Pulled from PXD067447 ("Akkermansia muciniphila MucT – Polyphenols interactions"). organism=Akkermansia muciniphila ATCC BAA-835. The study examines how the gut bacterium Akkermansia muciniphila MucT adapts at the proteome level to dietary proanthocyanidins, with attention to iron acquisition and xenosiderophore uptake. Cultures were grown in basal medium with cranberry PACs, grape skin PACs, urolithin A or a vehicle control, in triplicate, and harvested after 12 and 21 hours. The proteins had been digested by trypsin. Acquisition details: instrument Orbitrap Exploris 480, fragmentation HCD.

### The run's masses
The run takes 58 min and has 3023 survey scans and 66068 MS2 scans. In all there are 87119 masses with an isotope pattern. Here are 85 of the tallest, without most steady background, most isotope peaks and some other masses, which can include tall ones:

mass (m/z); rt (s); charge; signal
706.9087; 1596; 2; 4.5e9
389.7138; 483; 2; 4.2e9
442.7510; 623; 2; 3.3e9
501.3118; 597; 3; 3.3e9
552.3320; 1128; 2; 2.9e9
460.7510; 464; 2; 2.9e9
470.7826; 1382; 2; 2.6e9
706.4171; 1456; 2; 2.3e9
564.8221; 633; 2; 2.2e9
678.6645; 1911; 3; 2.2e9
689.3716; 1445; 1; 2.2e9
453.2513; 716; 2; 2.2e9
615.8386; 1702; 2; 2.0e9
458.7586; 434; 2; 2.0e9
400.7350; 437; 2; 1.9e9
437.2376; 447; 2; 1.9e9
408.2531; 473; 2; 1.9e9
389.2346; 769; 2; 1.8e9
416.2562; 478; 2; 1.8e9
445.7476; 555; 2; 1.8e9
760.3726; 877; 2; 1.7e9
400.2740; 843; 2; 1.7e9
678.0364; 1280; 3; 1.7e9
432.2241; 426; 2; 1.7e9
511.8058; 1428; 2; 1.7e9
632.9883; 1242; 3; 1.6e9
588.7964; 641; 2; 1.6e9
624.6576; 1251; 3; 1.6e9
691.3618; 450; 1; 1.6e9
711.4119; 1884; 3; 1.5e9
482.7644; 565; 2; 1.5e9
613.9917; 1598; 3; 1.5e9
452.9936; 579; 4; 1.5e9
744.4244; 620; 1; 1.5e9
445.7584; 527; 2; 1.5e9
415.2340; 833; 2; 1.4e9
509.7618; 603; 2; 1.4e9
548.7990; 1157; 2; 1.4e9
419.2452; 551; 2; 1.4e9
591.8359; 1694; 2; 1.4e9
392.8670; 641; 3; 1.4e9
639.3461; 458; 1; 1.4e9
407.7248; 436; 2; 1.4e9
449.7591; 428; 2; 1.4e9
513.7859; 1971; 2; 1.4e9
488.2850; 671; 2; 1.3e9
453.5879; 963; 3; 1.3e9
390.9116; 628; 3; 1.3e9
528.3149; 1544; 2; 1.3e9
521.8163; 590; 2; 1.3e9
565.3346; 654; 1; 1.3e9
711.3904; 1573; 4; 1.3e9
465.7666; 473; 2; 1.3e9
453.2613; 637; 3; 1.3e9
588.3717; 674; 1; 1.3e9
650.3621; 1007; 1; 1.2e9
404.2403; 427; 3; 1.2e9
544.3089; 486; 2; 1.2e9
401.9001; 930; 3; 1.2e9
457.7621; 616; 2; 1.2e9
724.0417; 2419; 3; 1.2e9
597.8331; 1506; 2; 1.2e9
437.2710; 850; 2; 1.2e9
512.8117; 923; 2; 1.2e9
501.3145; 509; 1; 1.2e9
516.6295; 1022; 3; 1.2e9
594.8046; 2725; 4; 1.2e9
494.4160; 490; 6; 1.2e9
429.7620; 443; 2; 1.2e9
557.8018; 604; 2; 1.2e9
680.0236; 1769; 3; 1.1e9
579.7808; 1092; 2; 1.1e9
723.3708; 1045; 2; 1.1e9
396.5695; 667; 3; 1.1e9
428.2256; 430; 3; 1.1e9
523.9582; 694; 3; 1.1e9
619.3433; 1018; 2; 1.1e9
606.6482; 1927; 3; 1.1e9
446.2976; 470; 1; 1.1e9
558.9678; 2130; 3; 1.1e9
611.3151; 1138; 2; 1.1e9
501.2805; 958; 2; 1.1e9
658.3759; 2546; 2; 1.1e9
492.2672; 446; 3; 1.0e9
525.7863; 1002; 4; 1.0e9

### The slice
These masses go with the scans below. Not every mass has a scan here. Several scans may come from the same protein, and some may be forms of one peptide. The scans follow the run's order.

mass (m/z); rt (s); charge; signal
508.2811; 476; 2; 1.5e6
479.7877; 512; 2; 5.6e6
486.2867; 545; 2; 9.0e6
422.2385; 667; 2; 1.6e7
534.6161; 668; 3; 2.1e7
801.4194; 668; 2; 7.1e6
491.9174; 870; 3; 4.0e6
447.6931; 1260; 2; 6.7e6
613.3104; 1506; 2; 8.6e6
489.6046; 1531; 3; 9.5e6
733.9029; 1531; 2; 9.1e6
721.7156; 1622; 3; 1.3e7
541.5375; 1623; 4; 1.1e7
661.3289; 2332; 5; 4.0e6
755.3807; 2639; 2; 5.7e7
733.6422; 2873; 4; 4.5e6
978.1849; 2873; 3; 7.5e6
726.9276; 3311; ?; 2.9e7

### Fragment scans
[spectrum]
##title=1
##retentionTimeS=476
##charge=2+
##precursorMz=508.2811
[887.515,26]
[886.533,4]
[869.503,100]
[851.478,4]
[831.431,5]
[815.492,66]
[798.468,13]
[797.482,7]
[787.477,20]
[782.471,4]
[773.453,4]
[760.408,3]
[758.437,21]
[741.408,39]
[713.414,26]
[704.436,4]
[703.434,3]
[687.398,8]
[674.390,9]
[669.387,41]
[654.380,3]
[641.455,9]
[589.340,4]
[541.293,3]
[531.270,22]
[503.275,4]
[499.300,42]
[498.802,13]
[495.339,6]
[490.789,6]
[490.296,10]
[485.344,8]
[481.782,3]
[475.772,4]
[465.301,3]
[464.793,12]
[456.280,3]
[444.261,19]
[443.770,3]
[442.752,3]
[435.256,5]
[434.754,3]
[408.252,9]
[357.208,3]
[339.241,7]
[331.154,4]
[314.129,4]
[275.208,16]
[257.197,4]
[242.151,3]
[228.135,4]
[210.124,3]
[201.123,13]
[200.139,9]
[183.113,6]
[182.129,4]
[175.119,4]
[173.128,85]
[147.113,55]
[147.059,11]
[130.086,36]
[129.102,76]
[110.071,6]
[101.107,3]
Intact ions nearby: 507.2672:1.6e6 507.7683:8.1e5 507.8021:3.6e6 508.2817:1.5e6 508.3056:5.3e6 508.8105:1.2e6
Peaks accounted for:
- imm K, 101.107
- y1, 175.119
- y7, 760.408
- y8, 831.431
Putative IDs: {"LAAEEAAGKR": "good"}

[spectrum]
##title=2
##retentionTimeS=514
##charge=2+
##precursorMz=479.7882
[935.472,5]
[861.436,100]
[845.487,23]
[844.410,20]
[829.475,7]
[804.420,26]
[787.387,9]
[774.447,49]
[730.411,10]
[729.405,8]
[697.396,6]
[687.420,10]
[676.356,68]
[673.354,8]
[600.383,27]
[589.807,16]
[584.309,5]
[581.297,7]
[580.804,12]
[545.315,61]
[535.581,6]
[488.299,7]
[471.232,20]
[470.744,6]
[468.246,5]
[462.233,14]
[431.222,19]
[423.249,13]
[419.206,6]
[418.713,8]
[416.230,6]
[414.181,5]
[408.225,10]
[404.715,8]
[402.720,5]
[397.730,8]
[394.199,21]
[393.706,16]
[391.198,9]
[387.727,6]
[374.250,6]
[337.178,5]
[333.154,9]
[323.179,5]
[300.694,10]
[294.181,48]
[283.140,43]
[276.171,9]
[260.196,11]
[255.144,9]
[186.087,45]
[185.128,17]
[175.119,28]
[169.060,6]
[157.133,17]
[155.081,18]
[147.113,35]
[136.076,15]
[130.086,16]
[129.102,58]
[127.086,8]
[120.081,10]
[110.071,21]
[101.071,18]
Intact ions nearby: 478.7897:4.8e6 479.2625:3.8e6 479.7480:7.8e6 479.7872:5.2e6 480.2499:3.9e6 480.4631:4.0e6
Peaks accounted for:
- a2, 157.133
- y1, 175.119
- b2, 185.128
- y5++, 300.694
- y7++, 387.727
- y8++, 423.249
- y5, 600.383
- y6, 687.420
- y7, 774.447
- y8, 845.487
Putative IDs: {"IASSPSKLR": "firm"}

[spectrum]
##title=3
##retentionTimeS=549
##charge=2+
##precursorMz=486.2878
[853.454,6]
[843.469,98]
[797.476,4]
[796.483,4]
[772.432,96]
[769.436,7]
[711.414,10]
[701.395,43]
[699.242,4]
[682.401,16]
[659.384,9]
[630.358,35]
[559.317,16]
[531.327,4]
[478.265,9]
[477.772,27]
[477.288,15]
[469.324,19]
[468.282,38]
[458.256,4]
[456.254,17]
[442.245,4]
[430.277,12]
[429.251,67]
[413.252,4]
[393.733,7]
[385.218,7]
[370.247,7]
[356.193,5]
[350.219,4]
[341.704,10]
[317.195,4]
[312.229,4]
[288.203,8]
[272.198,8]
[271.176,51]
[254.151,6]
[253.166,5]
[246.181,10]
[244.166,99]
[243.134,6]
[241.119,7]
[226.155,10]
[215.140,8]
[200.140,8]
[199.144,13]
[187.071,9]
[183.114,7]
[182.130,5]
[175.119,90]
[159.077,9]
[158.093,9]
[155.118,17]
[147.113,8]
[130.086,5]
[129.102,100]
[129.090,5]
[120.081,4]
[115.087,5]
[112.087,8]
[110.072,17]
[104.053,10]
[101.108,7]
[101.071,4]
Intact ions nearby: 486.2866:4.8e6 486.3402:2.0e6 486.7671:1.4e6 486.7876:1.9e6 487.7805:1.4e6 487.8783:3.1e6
Peaks accounted for:
- a1, 101.108
- imm R-NH3, 112.087
- y1-NH3, 158.093
- y1, 175.119
- b2-H2O, 182.130
- b2-NH3, 183.114
- b2, 200.140
- internal EL-CO, 215.140
- internal EL, 243.134
- b3-H2O, 253.166
- b3-NH3, 254.151
- b3, 271.176
- y3, 317.195
- b5, 413.252
- y4, 430.277
- p-NH3++, 477.772
- y5, 559.317
- y6, 630.358
- y7, 701.395
- y8, 772.432
- y9, 843.469
Putative IDs: {"KAAAAELAAR": "firm"}

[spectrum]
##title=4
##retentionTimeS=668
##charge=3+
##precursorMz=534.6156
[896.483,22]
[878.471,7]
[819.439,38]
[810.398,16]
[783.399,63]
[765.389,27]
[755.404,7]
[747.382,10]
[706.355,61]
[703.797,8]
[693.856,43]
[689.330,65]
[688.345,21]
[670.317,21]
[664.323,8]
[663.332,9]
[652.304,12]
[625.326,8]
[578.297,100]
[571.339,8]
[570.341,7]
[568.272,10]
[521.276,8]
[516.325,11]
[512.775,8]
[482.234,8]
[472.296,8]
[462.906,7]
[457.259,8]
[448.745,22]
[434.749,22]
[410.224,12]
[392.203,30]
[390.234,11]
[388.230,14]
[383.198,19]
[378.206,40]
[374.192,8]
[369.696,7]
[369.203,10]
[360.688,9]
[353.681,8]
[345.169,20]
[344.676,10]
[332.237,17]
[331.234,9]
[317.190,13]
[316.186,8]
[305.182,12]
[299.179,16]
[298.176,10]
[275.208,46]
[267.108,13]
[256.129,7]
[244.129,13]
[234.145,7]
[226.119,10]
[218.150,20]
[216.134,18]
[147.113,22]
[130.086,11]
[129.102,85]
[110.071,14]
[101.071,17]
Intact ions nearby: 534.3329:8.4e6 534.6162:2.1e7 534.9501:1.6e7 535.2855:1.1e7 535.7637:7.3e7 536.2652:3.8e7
Peaks accounted for:
- imm Q, 101.071
- imm H, 110.071
- y1-H2O, 129.102
- y1-NH3, 130.086
- y1, 147.113
- b2, 216.134
- internal DK, 244.129
- internal HE, 267.108
- y2, 275.208
- y6-H2O++, 344.676
- y6-NH3++, 345.169
- y6++, 353.681
- b7-H2O++, 383.198
- y3, 390.234
- b7++, 392.203
- y7++, 410.224
- b8++, 448.745
- y12+++, 462.906
- b4, 482.234
- b9++, 512.775
- y4, 521.276
- y5, 578.297
- y11++, 625.326
- b6-H2O, 652.304
- b12++, 664.323
- b6, 670.317
- y6-H2O, 688.345
- y6-NH3, 689.330
- y12++, 693.856
- y6, 706.355
- a7, 755.404
- b7-H2O, 765.389
- b7, 783.399
- y7, 819.439
- b8-H2O, 878.471
- b8, 896.483
Putative IDs: {"SKHESTLLQGMDKK": "firm"}

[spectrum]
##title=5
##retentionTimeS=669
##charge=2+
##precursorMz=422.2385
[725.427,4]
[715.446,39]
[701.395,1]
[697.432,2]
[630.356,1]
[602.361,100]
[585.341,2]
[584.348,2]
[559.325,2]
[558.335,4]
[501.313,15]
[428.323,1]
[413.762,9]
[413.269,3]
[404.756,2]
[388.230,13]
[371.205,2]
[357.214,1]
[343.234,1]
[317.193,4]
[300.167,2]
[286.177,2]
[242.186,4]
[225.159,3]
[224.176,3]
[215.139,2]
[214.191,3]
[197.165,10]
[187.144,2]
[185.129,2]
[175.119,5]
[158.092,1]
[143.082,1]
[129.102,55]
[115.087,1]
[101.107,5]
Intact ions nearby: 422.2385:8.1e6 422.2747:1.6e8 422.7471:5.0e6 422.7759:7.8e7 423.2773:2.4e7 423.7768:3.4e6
Relative to scan 3, the neutral mass is about 128.10 Da lighter. Recurring here: scan 3's y1, y3, y5, y6 and y7. Shifted by that mass: that scan's b3 to 143.082 (b2 here).
Peaks accounted for:
- a2, 115.087
- b2, 143.082
- y1-NH3, 158.092
- y1, 175.119
- y3-NH3, 300.167
- y3, 317.193
- y5, 559.325
- y6, 630.356
- y7, 701.395
Putative IDs: {"AAAAELAAR": "good"}
Likely co-fragmented peptide: KITLAAAR, charge 2, m/z 422.27; its peaks: b2 242.186, b3 343.234, y4 388.230, y5 501.313, y6 602.361, y7 715.446

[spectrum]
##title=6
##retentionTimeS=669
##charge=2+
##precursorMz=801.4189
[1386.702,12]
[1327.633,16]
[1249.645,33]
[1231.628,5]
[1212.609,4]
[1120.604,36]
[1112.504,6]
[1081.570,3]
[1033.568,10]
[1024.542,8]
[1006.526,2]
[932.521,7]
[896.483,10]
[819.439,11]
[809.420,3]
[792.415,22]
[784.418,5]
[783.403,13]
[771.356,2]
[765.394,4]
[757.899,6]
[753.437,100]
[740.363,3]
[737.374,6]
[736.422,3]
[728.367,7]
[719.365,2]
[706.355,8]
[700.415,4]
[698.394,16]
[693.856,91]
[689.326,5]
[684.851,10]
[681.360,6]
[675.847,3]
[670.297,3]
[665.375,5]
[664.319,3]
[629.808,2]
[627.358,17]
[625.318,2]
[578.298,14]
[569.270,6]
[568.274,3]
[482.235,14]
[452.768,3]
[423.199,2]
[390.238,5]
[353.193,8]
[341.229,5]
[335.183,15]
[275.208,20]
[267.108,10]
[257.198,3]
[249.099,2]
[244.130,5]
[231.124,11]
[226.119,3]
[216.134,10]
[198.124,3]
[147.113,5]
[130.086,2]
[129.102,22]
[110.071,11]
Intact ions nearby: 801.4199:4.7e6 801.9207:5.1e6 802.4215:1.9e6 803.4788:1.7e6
The same neutral mass as scan 4, in a different charge state and at about the same time. Recurring here: scan 4's b12++, y1, y2, y3, y5, y6, y7 and y12++.
Peaks accounted for:
- imm H, 110.071
- y1-H2O, 129.102
- y1-NH3, 130.086
- y1, 147.113
- b2-H2O, 198.124
- b2, 216.134
- internal DK, 244.130
- internal HE-H2O, 249.099
- y2-H2O, 257.198
- internal HE, 267.108
- y2, 275.208
- b3-H2O, 335.183
- b3, 353.193
- y3, 390.238
- b4, 482.235
- b5, 569.270
- y5, 578.298
- b12++, 664.319
- y12-H2O++, 684.851
- y6-NH3, 689.326
- y12++, 693.856
- y6, 706.355
- b13-H2O++, 719.365
- b13++, 728.367
- y13++, 757.899
- b7-H2O, 765.394
- b7, 783.403
- p-H2O++, 792.415
- y7, 819.439
- b8, 896.483
- y8, 932.521
- b9-H2O, 1006.526
- b9, 1024.542
- y9, 1033.568
- b10, 1081.570
- y10, 1120.604
- b11, 1212.609
- y11-H2O, 1231.628
- y11, 1249.645
- b12, 1327.633
- y12, 1386.702
Putative IDs: {"SKHESTLLQGMDKK": "firm"}

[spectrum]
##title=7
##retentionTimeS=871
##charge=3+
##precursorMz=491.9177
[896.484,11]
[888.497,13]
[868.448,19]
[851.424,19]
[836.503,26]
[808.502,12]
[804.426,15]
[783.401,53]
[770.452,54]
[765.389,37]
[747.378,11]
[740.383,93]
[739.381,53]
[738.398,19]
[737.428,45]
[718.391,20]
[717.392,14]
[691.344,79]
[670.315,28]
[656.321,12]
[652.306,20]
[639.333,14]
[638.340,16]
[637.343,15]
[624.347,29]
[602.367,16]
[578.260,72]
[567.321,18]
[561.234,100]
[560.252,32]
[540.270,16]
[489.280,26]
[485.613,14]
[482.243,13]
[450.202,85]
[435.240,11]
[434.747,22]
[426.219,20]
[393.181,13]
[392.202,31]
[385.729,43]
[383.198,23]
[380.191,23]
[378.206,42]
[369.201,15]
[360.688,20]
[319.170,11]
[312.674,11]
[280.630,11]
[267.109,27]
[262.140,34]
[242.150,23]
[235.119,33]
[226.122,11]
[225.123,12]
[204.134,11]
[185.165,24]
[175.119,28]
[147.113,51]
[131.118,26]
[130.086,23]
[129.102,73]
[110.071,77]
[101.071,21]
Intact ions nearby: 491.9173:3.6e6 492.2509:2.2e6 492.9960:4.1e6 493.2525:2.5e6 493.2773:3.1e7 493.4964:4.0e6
Compared with scan 6, this peptide measures about 128.09 Da lighter. Recurring here: that scan's b7, b8 and y1. Moved by the same mass: that scan's y3 to 262.140 (y2 here), y5 to 450.202 (y4 here), y6 to 578.260 (y5 here), y7 to 691.344 (y6 here), y8 to 804.426 (y7 here).
Peaks accounted for:
- imm Q, 101.071
- imm H, 110.071
- y1-H2O, 129.102
- y1-NH3, 130.086
- y1, 147.113
- internal LQ, 242.150
- y2, 262.140
- internal HE, 267.109
- y5-H2O++, 280.630
- b7-H2O++, 383.198
- b7++, 392.202
- y3, 393.181
- y4, 450.202
- y5-H2O, 560.252
- y5-NH3, 561.234
- y5, 578.260
- b6-H2O, 652.306
- b6, 670.315
- y6, 691.344
- b7-H2O, 765.389
- b7, 783.401
- y7, 804.426
- b8, 896.484
Putative IDs: {"SKHESTLLQGMDK": "firm"}

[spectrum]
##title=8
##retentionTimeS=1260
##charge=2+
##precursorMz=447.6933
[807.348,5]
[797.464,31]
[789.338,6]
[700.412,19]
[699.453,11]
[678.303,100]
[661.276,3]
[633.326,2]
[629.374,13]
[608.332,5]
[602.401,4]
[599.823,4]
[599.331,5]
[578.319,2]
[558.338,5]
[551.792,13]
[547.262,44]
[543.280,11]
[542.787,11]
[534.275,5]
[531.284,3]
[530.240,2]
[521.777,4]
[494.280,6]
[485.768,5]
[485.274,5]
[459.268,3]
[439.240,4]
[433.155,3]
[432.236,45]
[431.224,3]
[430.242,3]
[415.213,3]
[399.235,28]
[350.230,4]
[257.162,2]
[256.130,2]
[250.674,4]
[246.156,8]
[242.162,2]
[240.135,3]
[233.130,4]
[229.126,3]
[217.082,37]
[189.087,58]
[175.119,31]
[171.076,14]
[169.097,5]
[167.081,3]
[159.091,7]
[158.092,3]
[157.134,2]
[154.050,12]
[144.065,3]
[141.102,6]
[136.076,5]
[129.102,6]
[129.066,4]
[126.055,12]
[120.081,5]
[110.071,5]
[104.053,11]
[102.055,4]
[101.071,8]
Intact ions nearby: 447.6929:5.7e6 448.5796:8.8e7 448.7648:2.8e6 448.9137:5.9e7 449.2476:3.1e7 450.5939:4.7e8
Peaks accounted for:
- imm E, 102.055
- imm M, 104.053
- y1-NH3, 158.092
- imm W, 159.091
- y1, 175.119
- a2, 189.087
- b2, 217.082
- y2, 246.156
- y3-NH3, 415.213
- y3, 432.236
- internal MDW, 433.155
- y4-NH3, 530.240
- y4, 547.262
- y5-NH3, 661.276
- y5, 678.303
- y6-H2O, 789.338
- y6, 807.348
Putative IDs: {"SEMDWAR": "firm"}

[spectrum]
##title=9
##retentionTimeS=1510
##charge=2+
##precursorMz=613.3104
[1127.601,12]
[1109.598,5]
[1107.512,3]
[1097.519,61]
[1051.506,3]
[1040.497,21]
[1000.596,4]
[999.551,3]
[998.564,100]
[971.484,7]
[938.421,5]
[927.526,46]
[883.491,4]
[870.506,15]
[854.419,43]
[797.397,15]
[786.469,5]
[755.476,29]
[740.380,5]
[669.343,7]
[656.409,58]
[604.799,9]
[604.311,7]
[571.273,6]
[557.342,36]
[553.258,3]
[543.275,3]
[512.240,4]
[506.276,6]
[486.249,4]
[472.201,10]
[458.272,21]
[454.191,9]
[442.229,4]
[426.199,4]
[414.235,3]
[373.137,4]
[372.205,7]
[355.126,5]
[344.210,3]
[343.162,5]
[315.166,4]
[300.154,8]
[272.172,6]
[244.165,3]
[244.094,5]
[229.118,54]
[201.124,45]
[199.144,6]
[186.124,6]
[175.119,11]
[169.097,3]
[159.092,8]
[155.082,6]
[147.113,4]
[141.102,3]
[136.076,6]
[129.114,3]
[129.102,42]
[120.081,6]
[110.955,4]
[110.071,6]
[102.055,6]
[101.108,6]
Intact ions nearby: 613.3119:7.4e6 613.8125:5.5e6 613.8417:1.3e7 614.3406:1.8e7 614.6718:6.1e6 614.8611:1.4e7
Peaks accounted for:
- a1, 101.108
- imm R, 129.114
- imm Y, 136.076
- imm W, 159.092
- b2-NH3, 169.097
- y1, 175.119
- b2, 186.124
- a3, 344.210
- b3, 372.205
- b5, 486.249
- y4, 506.276
- y9-NH3++, 512.240
- p-H2O++, 604.311
- p-NH3++, 604.799
- y5, 669.343
- y6, 740.380
- y7, 797.397
- y8, 854.419
- b9, 938.421
- y9, 1040.497
- b10, 1051.506
- y10, 1097.519
Putative IDs: {"KGWGGAYSMIR": "firm"}

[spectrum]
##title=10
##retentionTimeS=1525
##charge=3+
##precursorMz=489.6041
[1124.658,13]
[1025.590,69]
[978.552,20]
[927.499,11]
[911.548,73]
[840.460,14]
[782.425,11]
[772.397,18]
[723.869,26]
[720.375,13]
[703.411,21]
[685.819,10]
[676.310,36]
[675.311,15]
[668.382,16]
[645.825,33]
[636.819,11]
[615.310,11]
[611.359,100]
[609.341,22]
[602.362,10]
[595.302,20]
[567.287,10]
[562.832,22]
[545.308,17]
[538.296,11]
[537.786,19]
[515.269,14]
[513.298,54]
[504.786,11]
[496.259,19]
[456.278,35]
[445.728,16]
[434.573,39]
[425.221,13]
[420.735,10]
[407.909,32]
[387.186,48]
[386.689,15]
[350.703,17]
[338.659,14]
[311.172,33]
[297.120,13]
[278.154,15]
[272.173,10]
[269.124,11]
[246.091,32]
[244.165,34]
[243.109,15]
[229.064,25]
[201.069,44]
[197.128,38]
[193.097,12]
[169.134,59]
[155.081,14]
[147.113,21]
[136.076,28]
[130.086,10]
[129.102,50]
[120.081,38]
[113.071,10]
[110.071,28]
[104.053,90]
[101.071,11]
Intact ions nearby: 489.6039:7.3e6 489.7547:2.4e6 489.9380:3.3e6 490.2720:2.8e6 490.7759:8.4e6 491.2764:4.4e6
Peaks accounted for:
- imm M, 104.053
- imm F, 120.081
- y1-H2O, 129.102
- y1-NH3, 130.086
- y1, 147.113
- internal PG, 155.081
- internal PV-CO, 169.134
- internal PV, 197.128
- b2-NH3, 229.064
- y2, 244.165
- b2, 246.091
- internal NPV, 311.172
- y11+++, 407.909
- y8++, 456.278
- y9-NH3++, 504.786
- y9++, 513.298
- y5, 545.308
- y10++, 562.832
- y11++, 611.359
- y12++, 668.382
- y8, 911.548
- y9, 1025.590
- y10, 1124.658
Putative IDs: {"MNPVNPLRPGFPK": "firm"}
Likely co-fragmented peptide: GKKDGELQLAFMK, charge 3, m/z 488.93; its peaks: y2 278.154, y3 425.221, y4 496.259, y5 609.341, b6 615.310

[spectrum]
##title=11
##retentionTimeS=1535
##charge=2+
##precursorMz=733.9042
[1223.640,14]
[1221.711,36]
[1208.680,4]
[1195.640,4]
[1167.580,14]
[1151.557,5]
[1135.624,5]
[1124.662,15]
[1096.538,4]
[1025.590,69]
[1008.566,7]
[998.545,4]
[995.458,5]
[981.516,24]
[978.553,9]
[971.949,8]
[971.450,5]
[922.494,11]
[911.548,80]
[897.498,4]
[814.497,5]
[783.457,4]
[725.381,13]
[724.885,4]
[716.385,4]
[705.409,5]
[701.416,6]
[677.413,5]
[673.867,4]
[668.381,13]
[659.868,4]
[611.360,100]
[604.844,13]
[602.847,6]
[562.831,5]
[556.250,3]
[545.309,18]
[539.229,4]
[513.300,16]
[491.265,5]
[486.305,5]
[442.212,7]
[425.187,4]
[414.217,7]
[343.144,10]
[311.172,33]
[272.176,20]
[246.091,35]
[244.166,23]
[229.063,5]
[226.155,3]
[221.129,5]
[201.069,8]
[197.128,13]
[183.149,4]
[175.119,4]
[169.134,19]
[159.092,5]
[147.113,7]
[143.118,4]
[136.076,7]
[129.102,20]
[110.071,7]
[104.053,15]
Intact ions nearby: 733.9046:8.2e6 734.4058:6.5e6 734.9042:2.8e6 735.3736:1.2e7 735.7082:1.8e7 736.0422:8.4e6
Same neutral mass as scan 10, at another charge and at about the same time. The peaks in common include that scan's y5, y8, y9, y9++, y10, y10++, y11++ and y12++.
Peaks accounted for:
- imm M, 104.053
- y1-H2O, 129.102
- y1, 147.113
- internal PV-CO, 169.134
- internal PV, 197.128
- y2-H2O, 226.155
- b2-NH3, 229.063
- y2, 244.166
- b2, 246.091
- internal NPV, 311.172
- b3, 343.144
- a4, 414.217
- b4-NH3, 425.187
- b4, 442.212
- y9++, 513.300
- b5-NH3, 539.229
- y5, 545.309
- b5, 556.250
- y10++, 562.831
- y11-NH3++, 602.847
- y11++, 611.360
- y12-NH3++, 659.868
- y12++, 668.381
- internal PVNPLR, 677.413
- y6, 701.416
- p-NH3++, 725.381
- y7, 814.497
- y8, 911.548
- b8, 922.494
- y9-NH3, 1008.566
- y9, 1025.590
- y10, 1124.662
- a11, 1195.640
- y11, 1221.711
- b11, 1223.640
Putative IDs: {"MNPVNPLRPGFPK": "firm"}

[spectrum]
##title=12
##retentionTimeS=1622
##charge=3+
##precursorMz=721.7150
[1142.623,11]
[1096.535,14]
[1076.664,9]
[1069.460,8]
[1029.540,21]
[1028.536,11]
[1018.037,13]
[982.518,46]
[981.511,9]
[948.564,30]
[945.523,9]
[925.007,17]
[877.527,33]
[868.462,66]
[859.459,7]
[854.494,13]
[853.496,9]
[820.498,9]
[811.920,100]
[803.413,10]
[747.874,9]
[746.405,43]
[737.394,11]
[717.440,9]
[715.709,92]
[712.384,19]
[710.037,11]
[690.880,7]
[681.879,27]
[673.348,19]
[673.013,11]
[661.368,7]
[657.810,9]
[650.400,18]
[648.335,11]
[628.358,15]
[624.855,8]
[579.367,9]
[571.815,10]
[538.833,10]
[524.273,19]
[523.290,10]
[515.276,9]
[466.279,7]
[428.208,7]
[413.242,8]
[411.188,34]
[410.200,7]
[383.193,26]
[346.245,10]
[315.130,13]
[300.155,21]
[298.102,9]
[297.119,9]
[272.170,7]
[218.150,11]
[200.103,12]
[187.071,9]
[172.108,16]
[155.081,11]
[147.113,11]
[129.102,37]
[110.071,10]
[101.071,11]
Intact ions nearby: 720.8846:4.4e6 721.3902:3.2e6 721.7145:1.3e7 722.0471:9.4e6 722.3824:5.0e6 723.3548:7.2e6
Peaks accounted for:
- a1, 101.071
- y1-H2O, 129.102
- y1, 147.113
- a2, 172.108
- internal AD, 187.071
- b2, 200.103
- b3-H2O, 297.119
- b3-NH3, 298.102
- internal ADL, 300.155
- b3, 315.130
- b4-H2O, 410.200
- b4-NH3, 411.188
- internal ADLL, 413.242
- y3, 466.279
- b5-H2O, 523.290
- b5-NH3, 524.273
- y10++, 538.833
- y4, 579.367
- y12++, 624.855
- y5, 650.400
- y13++, 681.879
- p-H2O+++, 715.709
- y14-H2O++, 737.394
- y14++, 746.405
- y15-NH3++, 803.413
- y15++, 811.920
- y7, 820.498
- y16-H2O++, 859.459
- y16++, 868.462
- y8, 877.527
- y17++, 925.007
- y9, 948.564
- y18++, 982.518
- y19++, 1018.037
- b10-H2O, 1069.460
- y10, 1076.664
Putative IDs: {"QADLLMENGDKAGVAALYRK": "firm"}

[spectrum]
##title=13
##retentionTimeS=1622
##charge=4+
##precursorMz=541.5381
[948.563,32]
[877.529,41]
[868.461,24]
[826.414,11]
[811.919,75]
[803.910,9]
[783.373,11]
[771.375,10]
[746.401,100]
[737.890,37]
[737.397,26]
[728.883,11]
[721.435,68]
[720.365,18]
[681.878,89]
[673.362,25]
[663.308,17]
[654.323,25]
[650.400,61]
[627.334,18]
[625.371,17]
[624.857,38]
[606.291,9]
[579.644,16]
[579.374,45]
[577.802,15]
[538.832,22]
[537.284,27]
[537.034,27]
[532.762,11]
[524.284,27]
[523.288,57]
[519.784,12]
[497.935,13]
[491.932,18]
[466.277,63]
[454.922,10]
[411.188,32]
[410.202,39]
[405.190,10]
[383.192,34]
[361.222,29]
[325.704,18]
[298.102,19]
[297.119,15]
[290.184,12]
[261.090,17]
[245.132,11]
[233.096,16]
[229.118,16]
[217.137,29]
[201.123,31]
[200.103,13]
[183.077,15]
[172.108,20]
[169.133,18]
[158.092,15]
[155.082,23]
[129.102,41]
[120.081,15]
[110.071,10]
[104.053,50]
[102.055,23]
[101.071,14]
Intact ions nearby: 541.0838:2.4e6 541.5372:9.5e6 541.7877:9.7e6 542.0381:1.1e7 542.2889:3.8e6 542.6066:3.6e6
The same neutral mass as scan 12, at another charge and at about the same time. Shared peaks include that scan's y8, y9, y10++, y12++, y13++, y14++, y15++ and y16++.
Peaks accounted for:
- a1, 101.071
- imm E, 102.055
- imm M, 104.053
- y1-H2O, 129.102
- a2, 172.108
- b2-NH3, 183.077
- b2, 200.103
- internal DL-CO, 201.123
- internal LM-CO, 217.137
- internal DL, 229.118
- internal ME-CO, 233.096
- internal LM, 245.132
- internal ME, 261.090
- y4++, 290.184
- b3-H2O, 297.119
- b3-NH3, 298.102
- y5++, 325.704
- y6++, 361.222
- b4-H2O, 410.202
- b4-NH3, 411.188
- y13+++, 454.922
- y3, 466.277
- y14+++, 497.935
- b5-H2O, 523.288
- p-H2O++++, 537.034
- p-NH3++++, 537.284
- y10++, 538.832
- y12++, 624.857
- y5, 650.400
- b6-H2O, 654.323
- b13-H2O++, 663.308
- y13-NH3++, 673.362
- y13++, 681.878
- y6, 721.435
- y14-H2O++, 737.397
- y14-NH3++, 737.890
- y14++, 746.401
- b7-H2O, 783.373
- y15++, 811.919
- y16++, 868.461
- y8, 877.529
- y9, 948.563
Putative IDs: {"QADLLMENGDKAGVAALYRK": "firm"}

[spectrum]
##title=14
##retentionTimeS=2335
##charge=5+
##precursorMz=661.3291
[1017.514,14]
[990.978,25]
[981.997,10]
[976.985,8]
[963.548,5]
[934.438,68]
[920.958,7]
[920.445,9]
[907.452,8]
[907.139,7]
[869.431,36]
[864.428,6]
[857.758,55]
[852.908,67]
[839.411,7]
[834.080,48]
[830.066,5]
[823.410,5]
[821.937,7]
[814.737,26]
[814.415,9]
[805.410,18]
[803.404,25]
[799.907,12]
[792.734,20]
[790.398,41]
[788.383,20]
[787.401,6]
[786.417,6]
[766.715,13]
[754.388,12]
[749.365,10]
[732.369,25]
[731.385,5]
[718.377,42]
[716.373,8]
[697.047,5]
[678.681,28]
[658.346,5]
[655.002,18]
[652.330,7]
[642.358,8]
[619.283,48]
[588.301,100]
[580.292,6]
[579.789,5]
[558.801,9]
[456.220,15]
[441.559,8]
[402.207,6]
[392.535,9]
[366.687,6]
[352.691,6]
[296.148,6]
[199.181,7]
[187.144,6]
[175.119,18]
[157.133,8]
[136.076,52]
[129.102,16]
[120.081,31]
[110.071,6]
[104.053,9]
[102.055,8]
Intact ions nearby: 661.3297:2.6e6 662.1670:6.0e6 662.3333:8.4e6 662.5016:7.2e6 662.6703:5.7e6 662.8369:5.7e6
Peaks accounted for:
- imm E, 102.055
- imm M, 104.053
- imm F, 120.081
- imm Y, 136.076
- y1, 175.119
- b6++, 366.687
- y10+++, 392.535
- b7++, 402.207
- y11+++, 441.559
- b4, 456.220
- y10-NH3++, 579.789
- y10-NH3++ 13C, 580.292
- y10++, 588.301
- b5, 619.283
- y12++, 718.377
- b6, 732.369
- y19+++, 766.715
- b14++, 788.383
- y20+++, 790.398
- y13++, 799.907
- b7, 803.404
- y21+++, 834.080
- b15++, 852.908
- y22+++, 857.758
- y14++, 864.428
- b8, 934.438
- b17++, 990.978
Putative IDs: {"SRPDYLAMAARVEDEYIFPMRDASTNKR": "good"}

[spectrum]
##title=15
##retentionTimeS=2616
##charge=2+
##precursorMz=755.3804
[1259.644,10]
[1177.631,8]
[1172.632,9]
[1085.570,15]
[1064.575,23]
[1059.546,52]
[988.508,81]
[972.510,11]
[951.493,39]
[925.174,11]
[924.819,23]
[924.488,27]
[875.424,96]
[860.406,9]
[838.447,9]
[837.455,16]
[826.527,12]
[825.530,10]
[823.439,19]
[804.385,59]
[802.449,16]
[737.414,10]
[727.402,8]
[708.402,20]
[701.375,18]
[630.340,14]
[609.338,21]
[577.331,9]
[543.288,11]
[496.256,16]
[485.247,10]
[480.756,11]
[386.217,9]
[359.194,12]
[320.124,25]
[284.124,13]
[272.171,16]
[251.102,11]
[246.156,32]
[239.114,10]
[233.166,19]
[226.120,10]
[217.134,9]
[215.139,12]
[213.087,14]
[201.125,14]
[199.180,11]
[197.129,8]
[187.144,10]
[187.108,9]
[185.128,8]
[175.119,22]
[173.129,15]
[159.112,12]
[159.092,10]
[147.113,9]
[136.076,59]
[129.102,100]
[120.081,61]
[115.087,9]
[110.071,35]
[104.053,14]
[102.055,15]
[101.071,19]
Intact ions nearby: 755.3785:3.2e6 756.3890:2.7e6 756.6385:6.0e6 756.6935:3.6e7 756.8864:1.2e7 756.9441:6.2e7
Peaks accounted for:
- imm M, 104.053
- imm Y, 136.076
- y1, 175.119
- b2, 251.102
- y2, 272.171
- b3-H2O, 320.124
- internal SSLA, 359.194
- y3, 386.217
- y5, 630.340
- y6, 701.375
- y7, 804.385
- y8, 875.424
- y9, 988.508
- y10, 1059.546
- y11, 1172.632
Putative IDs: {"YSSLALACAMLNPR": "firm"}
Likely co-fragmented peptide: LTYKAPQPDAIINEVIFSSR, charge 3, m/z 754.75; its peaks: b2 215.139, y4 496.256, b5 577.331, y5 609.338, y6 708.402, b7 802.449, y8 951.493, y9 1064.575, b10 1085.570

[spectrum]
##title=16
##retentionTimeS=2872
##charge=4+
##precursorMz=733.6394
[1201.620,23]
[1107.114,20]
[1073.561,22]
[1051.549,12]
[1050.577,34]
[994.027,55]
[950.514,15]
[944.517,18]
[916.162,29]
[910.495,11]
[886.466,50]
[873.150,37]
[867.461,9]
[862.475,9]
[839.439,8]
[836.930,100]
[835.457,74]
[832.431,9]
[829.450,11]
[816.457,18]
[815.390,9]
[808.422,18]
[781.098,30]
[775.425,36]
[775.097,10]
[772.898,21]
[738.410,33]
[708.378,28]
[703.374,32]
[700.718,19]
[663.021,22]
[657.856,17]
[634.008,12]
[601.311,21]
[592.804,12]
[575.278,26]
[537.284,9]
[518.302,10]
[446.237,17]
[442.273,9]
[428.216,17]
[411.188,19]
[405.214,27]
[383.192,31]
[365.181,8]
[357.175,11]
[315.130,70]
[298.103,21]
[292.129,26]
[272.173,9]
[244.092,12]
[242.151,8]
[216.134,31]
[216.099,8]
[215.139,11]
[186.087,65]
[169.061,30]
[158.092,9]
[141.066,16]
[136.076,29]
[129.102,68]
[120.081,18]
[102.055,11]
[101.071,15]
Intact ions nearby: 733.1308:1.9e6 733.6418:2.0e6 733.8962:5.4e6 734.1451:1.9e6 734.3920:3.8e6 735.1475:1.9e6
Peaks accounted for:
- imm Q, 101.071
- imm E, 102.055
- imm Y, 136.076
- a2, 158.092
- b2-NH3, 169.061
- b2, 186.087
- internal TI, 215.139
- internal NE-CO, 216.099
- internal SK, 216.134
- internal QL, 242.151
- internal NE, 244.092
- y2, 272.173
- internal YQ, 292.129
- b3-NH3, 298.103
- b3, 315.130
- internal NEL, 357.175
- internal LYQ, 405.214
- b4-NH3, 411.188
- b4, 428.216
- y4, 446.237
- internal LYQL, 518.302
- y9++, 537.284
- y5, 575.278
- y10-NH3++, 592.804
- y10++, 601.311
- y17+++, 634.008
- y11++, 657.856
- y18+++, 663.021
- y19+++, 700.718
- y6, 703.374
- y12++, 708.378
- y20+++, 738.410
- y13++, 772.898
- y21+++, 781.098
- y14++, 808.422
- b7-NH3, 815.390
- y7, 816.457
- b22+++, 829.450
- b7, 832.431
- y22+++, 835.457
- y15++, 836.930
- y23+++, 873.150
- y16++, 886.466
- y24+++, 916.162
- y8, 944.517
- y17++, 950.514
- y18++, 994.027
- y19++, 1050.577
- y9, 1073.561
- y20++, 1107.114
- y10, 1201.620
Putative IDs: {"ANELYQLISKVGAETIQEQIKESSPR": "tentative", "ANELYQLISKVGAETIQEQLKESSPR": "tentative"}

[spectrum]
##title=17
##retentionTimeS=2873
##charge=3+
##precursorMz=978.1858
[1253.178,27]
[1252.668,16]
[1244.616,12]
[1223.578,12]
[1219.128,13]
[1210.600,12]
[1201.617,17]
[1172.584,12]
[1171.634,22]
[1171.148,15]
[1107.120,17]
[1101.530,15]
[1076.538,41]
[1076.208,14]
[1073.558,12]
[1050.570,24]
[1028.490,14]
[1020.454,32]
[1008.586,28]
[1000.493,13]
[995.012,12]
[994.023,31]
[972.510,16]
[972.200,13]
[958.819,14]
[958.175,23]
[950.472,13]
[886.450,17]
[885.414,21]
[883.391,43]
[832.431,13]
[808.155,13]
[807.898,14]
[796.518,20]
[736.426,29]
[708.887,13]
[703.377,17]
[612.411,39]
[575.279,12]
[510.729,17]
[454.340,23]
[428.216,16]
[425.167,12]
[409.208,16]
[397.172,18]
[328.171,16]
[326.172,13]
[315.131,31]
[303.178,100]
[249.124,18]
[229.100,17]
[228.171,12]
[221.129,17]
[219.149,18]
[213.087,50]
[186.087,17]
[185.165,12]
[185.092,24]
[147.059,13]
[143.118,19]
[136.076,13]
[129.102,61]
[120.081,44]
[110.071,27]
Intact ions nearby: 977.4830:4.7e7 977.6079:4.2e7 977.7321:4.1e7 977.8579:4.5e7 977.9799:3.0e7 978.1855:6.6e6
Peaks accounted for:
- imm Y, 136.076
- b2, 186.087
- b3, 315.131
- b4, 428.216
- y5, 575.279
- y6, 703.377
- b7, 832.431
- y16++, 886.450
- y18++, 994.023
- y19++, 1050.570
- y9, 1073.558
- y20++, 1107.120
- y21++, 1171.148
- y10, 1201.617
- y22++, 1252.668
- y22++ 13C, 1253.178
Putative IDs: {"ANELYQLISKVGAETIQEQIKESSPR as its M+1 isotope": "fair", "ANELYQLISKVGAETIQEQLKESSPR as its M+1 isotope": "speculative"}

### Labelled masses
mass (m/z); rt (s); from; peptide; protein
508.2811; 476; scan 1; LAAEEAAGKR; Transglutaminase-like domain-containing protein (B2UQ69)
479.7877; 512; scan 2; IASSPSKLR; Transglutaminase-like domain-containing protein (B2UQ69)
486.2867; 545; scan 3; KAAAAELAAR; Transglutaminase-like domain-containing protein (B2UQ69)
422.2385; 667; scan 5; AAAAELAAR; Transglutaminase-like domain-containing protein (B2UQ69)
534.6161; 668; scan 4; SKHESTLLQGMDKK; Transglutaminase-like domain-containing protein (B2UQ69)
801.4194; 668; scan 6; SKHESTLLQGMDKK; Transglutaminase-like domain-containing protein (B2UQ69)
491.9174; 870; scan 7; SKHESTLLQGMDK; Transglutaminase-like domain-containing protein (B2UQ69)
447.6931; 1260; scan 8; SEMDWAR; Transglutaminase-like domain-containing protein (B2UQ69)
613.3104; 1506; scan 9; KGWGGAYSMIR; Transglutaminase-like domain-containing protein (B2UQ69)
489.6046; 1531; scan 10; MNPVNPLRPGFPK; Transglutaminase-like domain-containing protein (B2UQ69)
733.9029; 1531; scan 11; MNPVNPLRPGFPK; Transglutaminase-like domain-containing protein (B2UQ69)
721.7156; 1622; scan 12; QADLLMENGDKAGVAALYRK; Transglutaminase-like domain-containing protein (B2UQ69)
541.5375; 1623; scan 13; QADLLMENGDKAGVAALYRK; Transglutaminase-like domain-containing protein (B2UQ69)
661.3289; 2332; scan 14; SRPDYLAMAARVEDEYIFPMRDASTNKR; Transglutaminase-like domain-containing protein (B2UQ69)
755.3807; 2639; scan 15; YSSLALACAMLNPR; Transglutaminase-like domain-containing protein (B2UQ69)
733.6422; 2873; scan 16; ANELYQLISKVGAETIQEQIKESSPR (I or L uncertain); Transglutaminase-like domain-containing protein (B2UQ69)
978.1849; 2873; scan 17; ANELYQLISKVGAETIQEQIKESSPR as its M+1 isotope (I or L uncertain); Transglutaminase-like domain-containing protein (B2UQ69)
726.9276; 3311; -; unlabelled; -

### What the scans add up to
- Scans 1, 2, 3, 4, 5, 6, 7, 8, 9, 10, 11, 12, 13, 14, 15, 16 and 17: 13 peptides of Transglutaminase-like domain-containing protein (Amuc_0769, B2UQ69). These scans cover residues 1-13, 47-56, 98-107, 209-234, 287-309, 362-368, 376-386, 477-490, 568-595 and 623-642 of its 742 residues.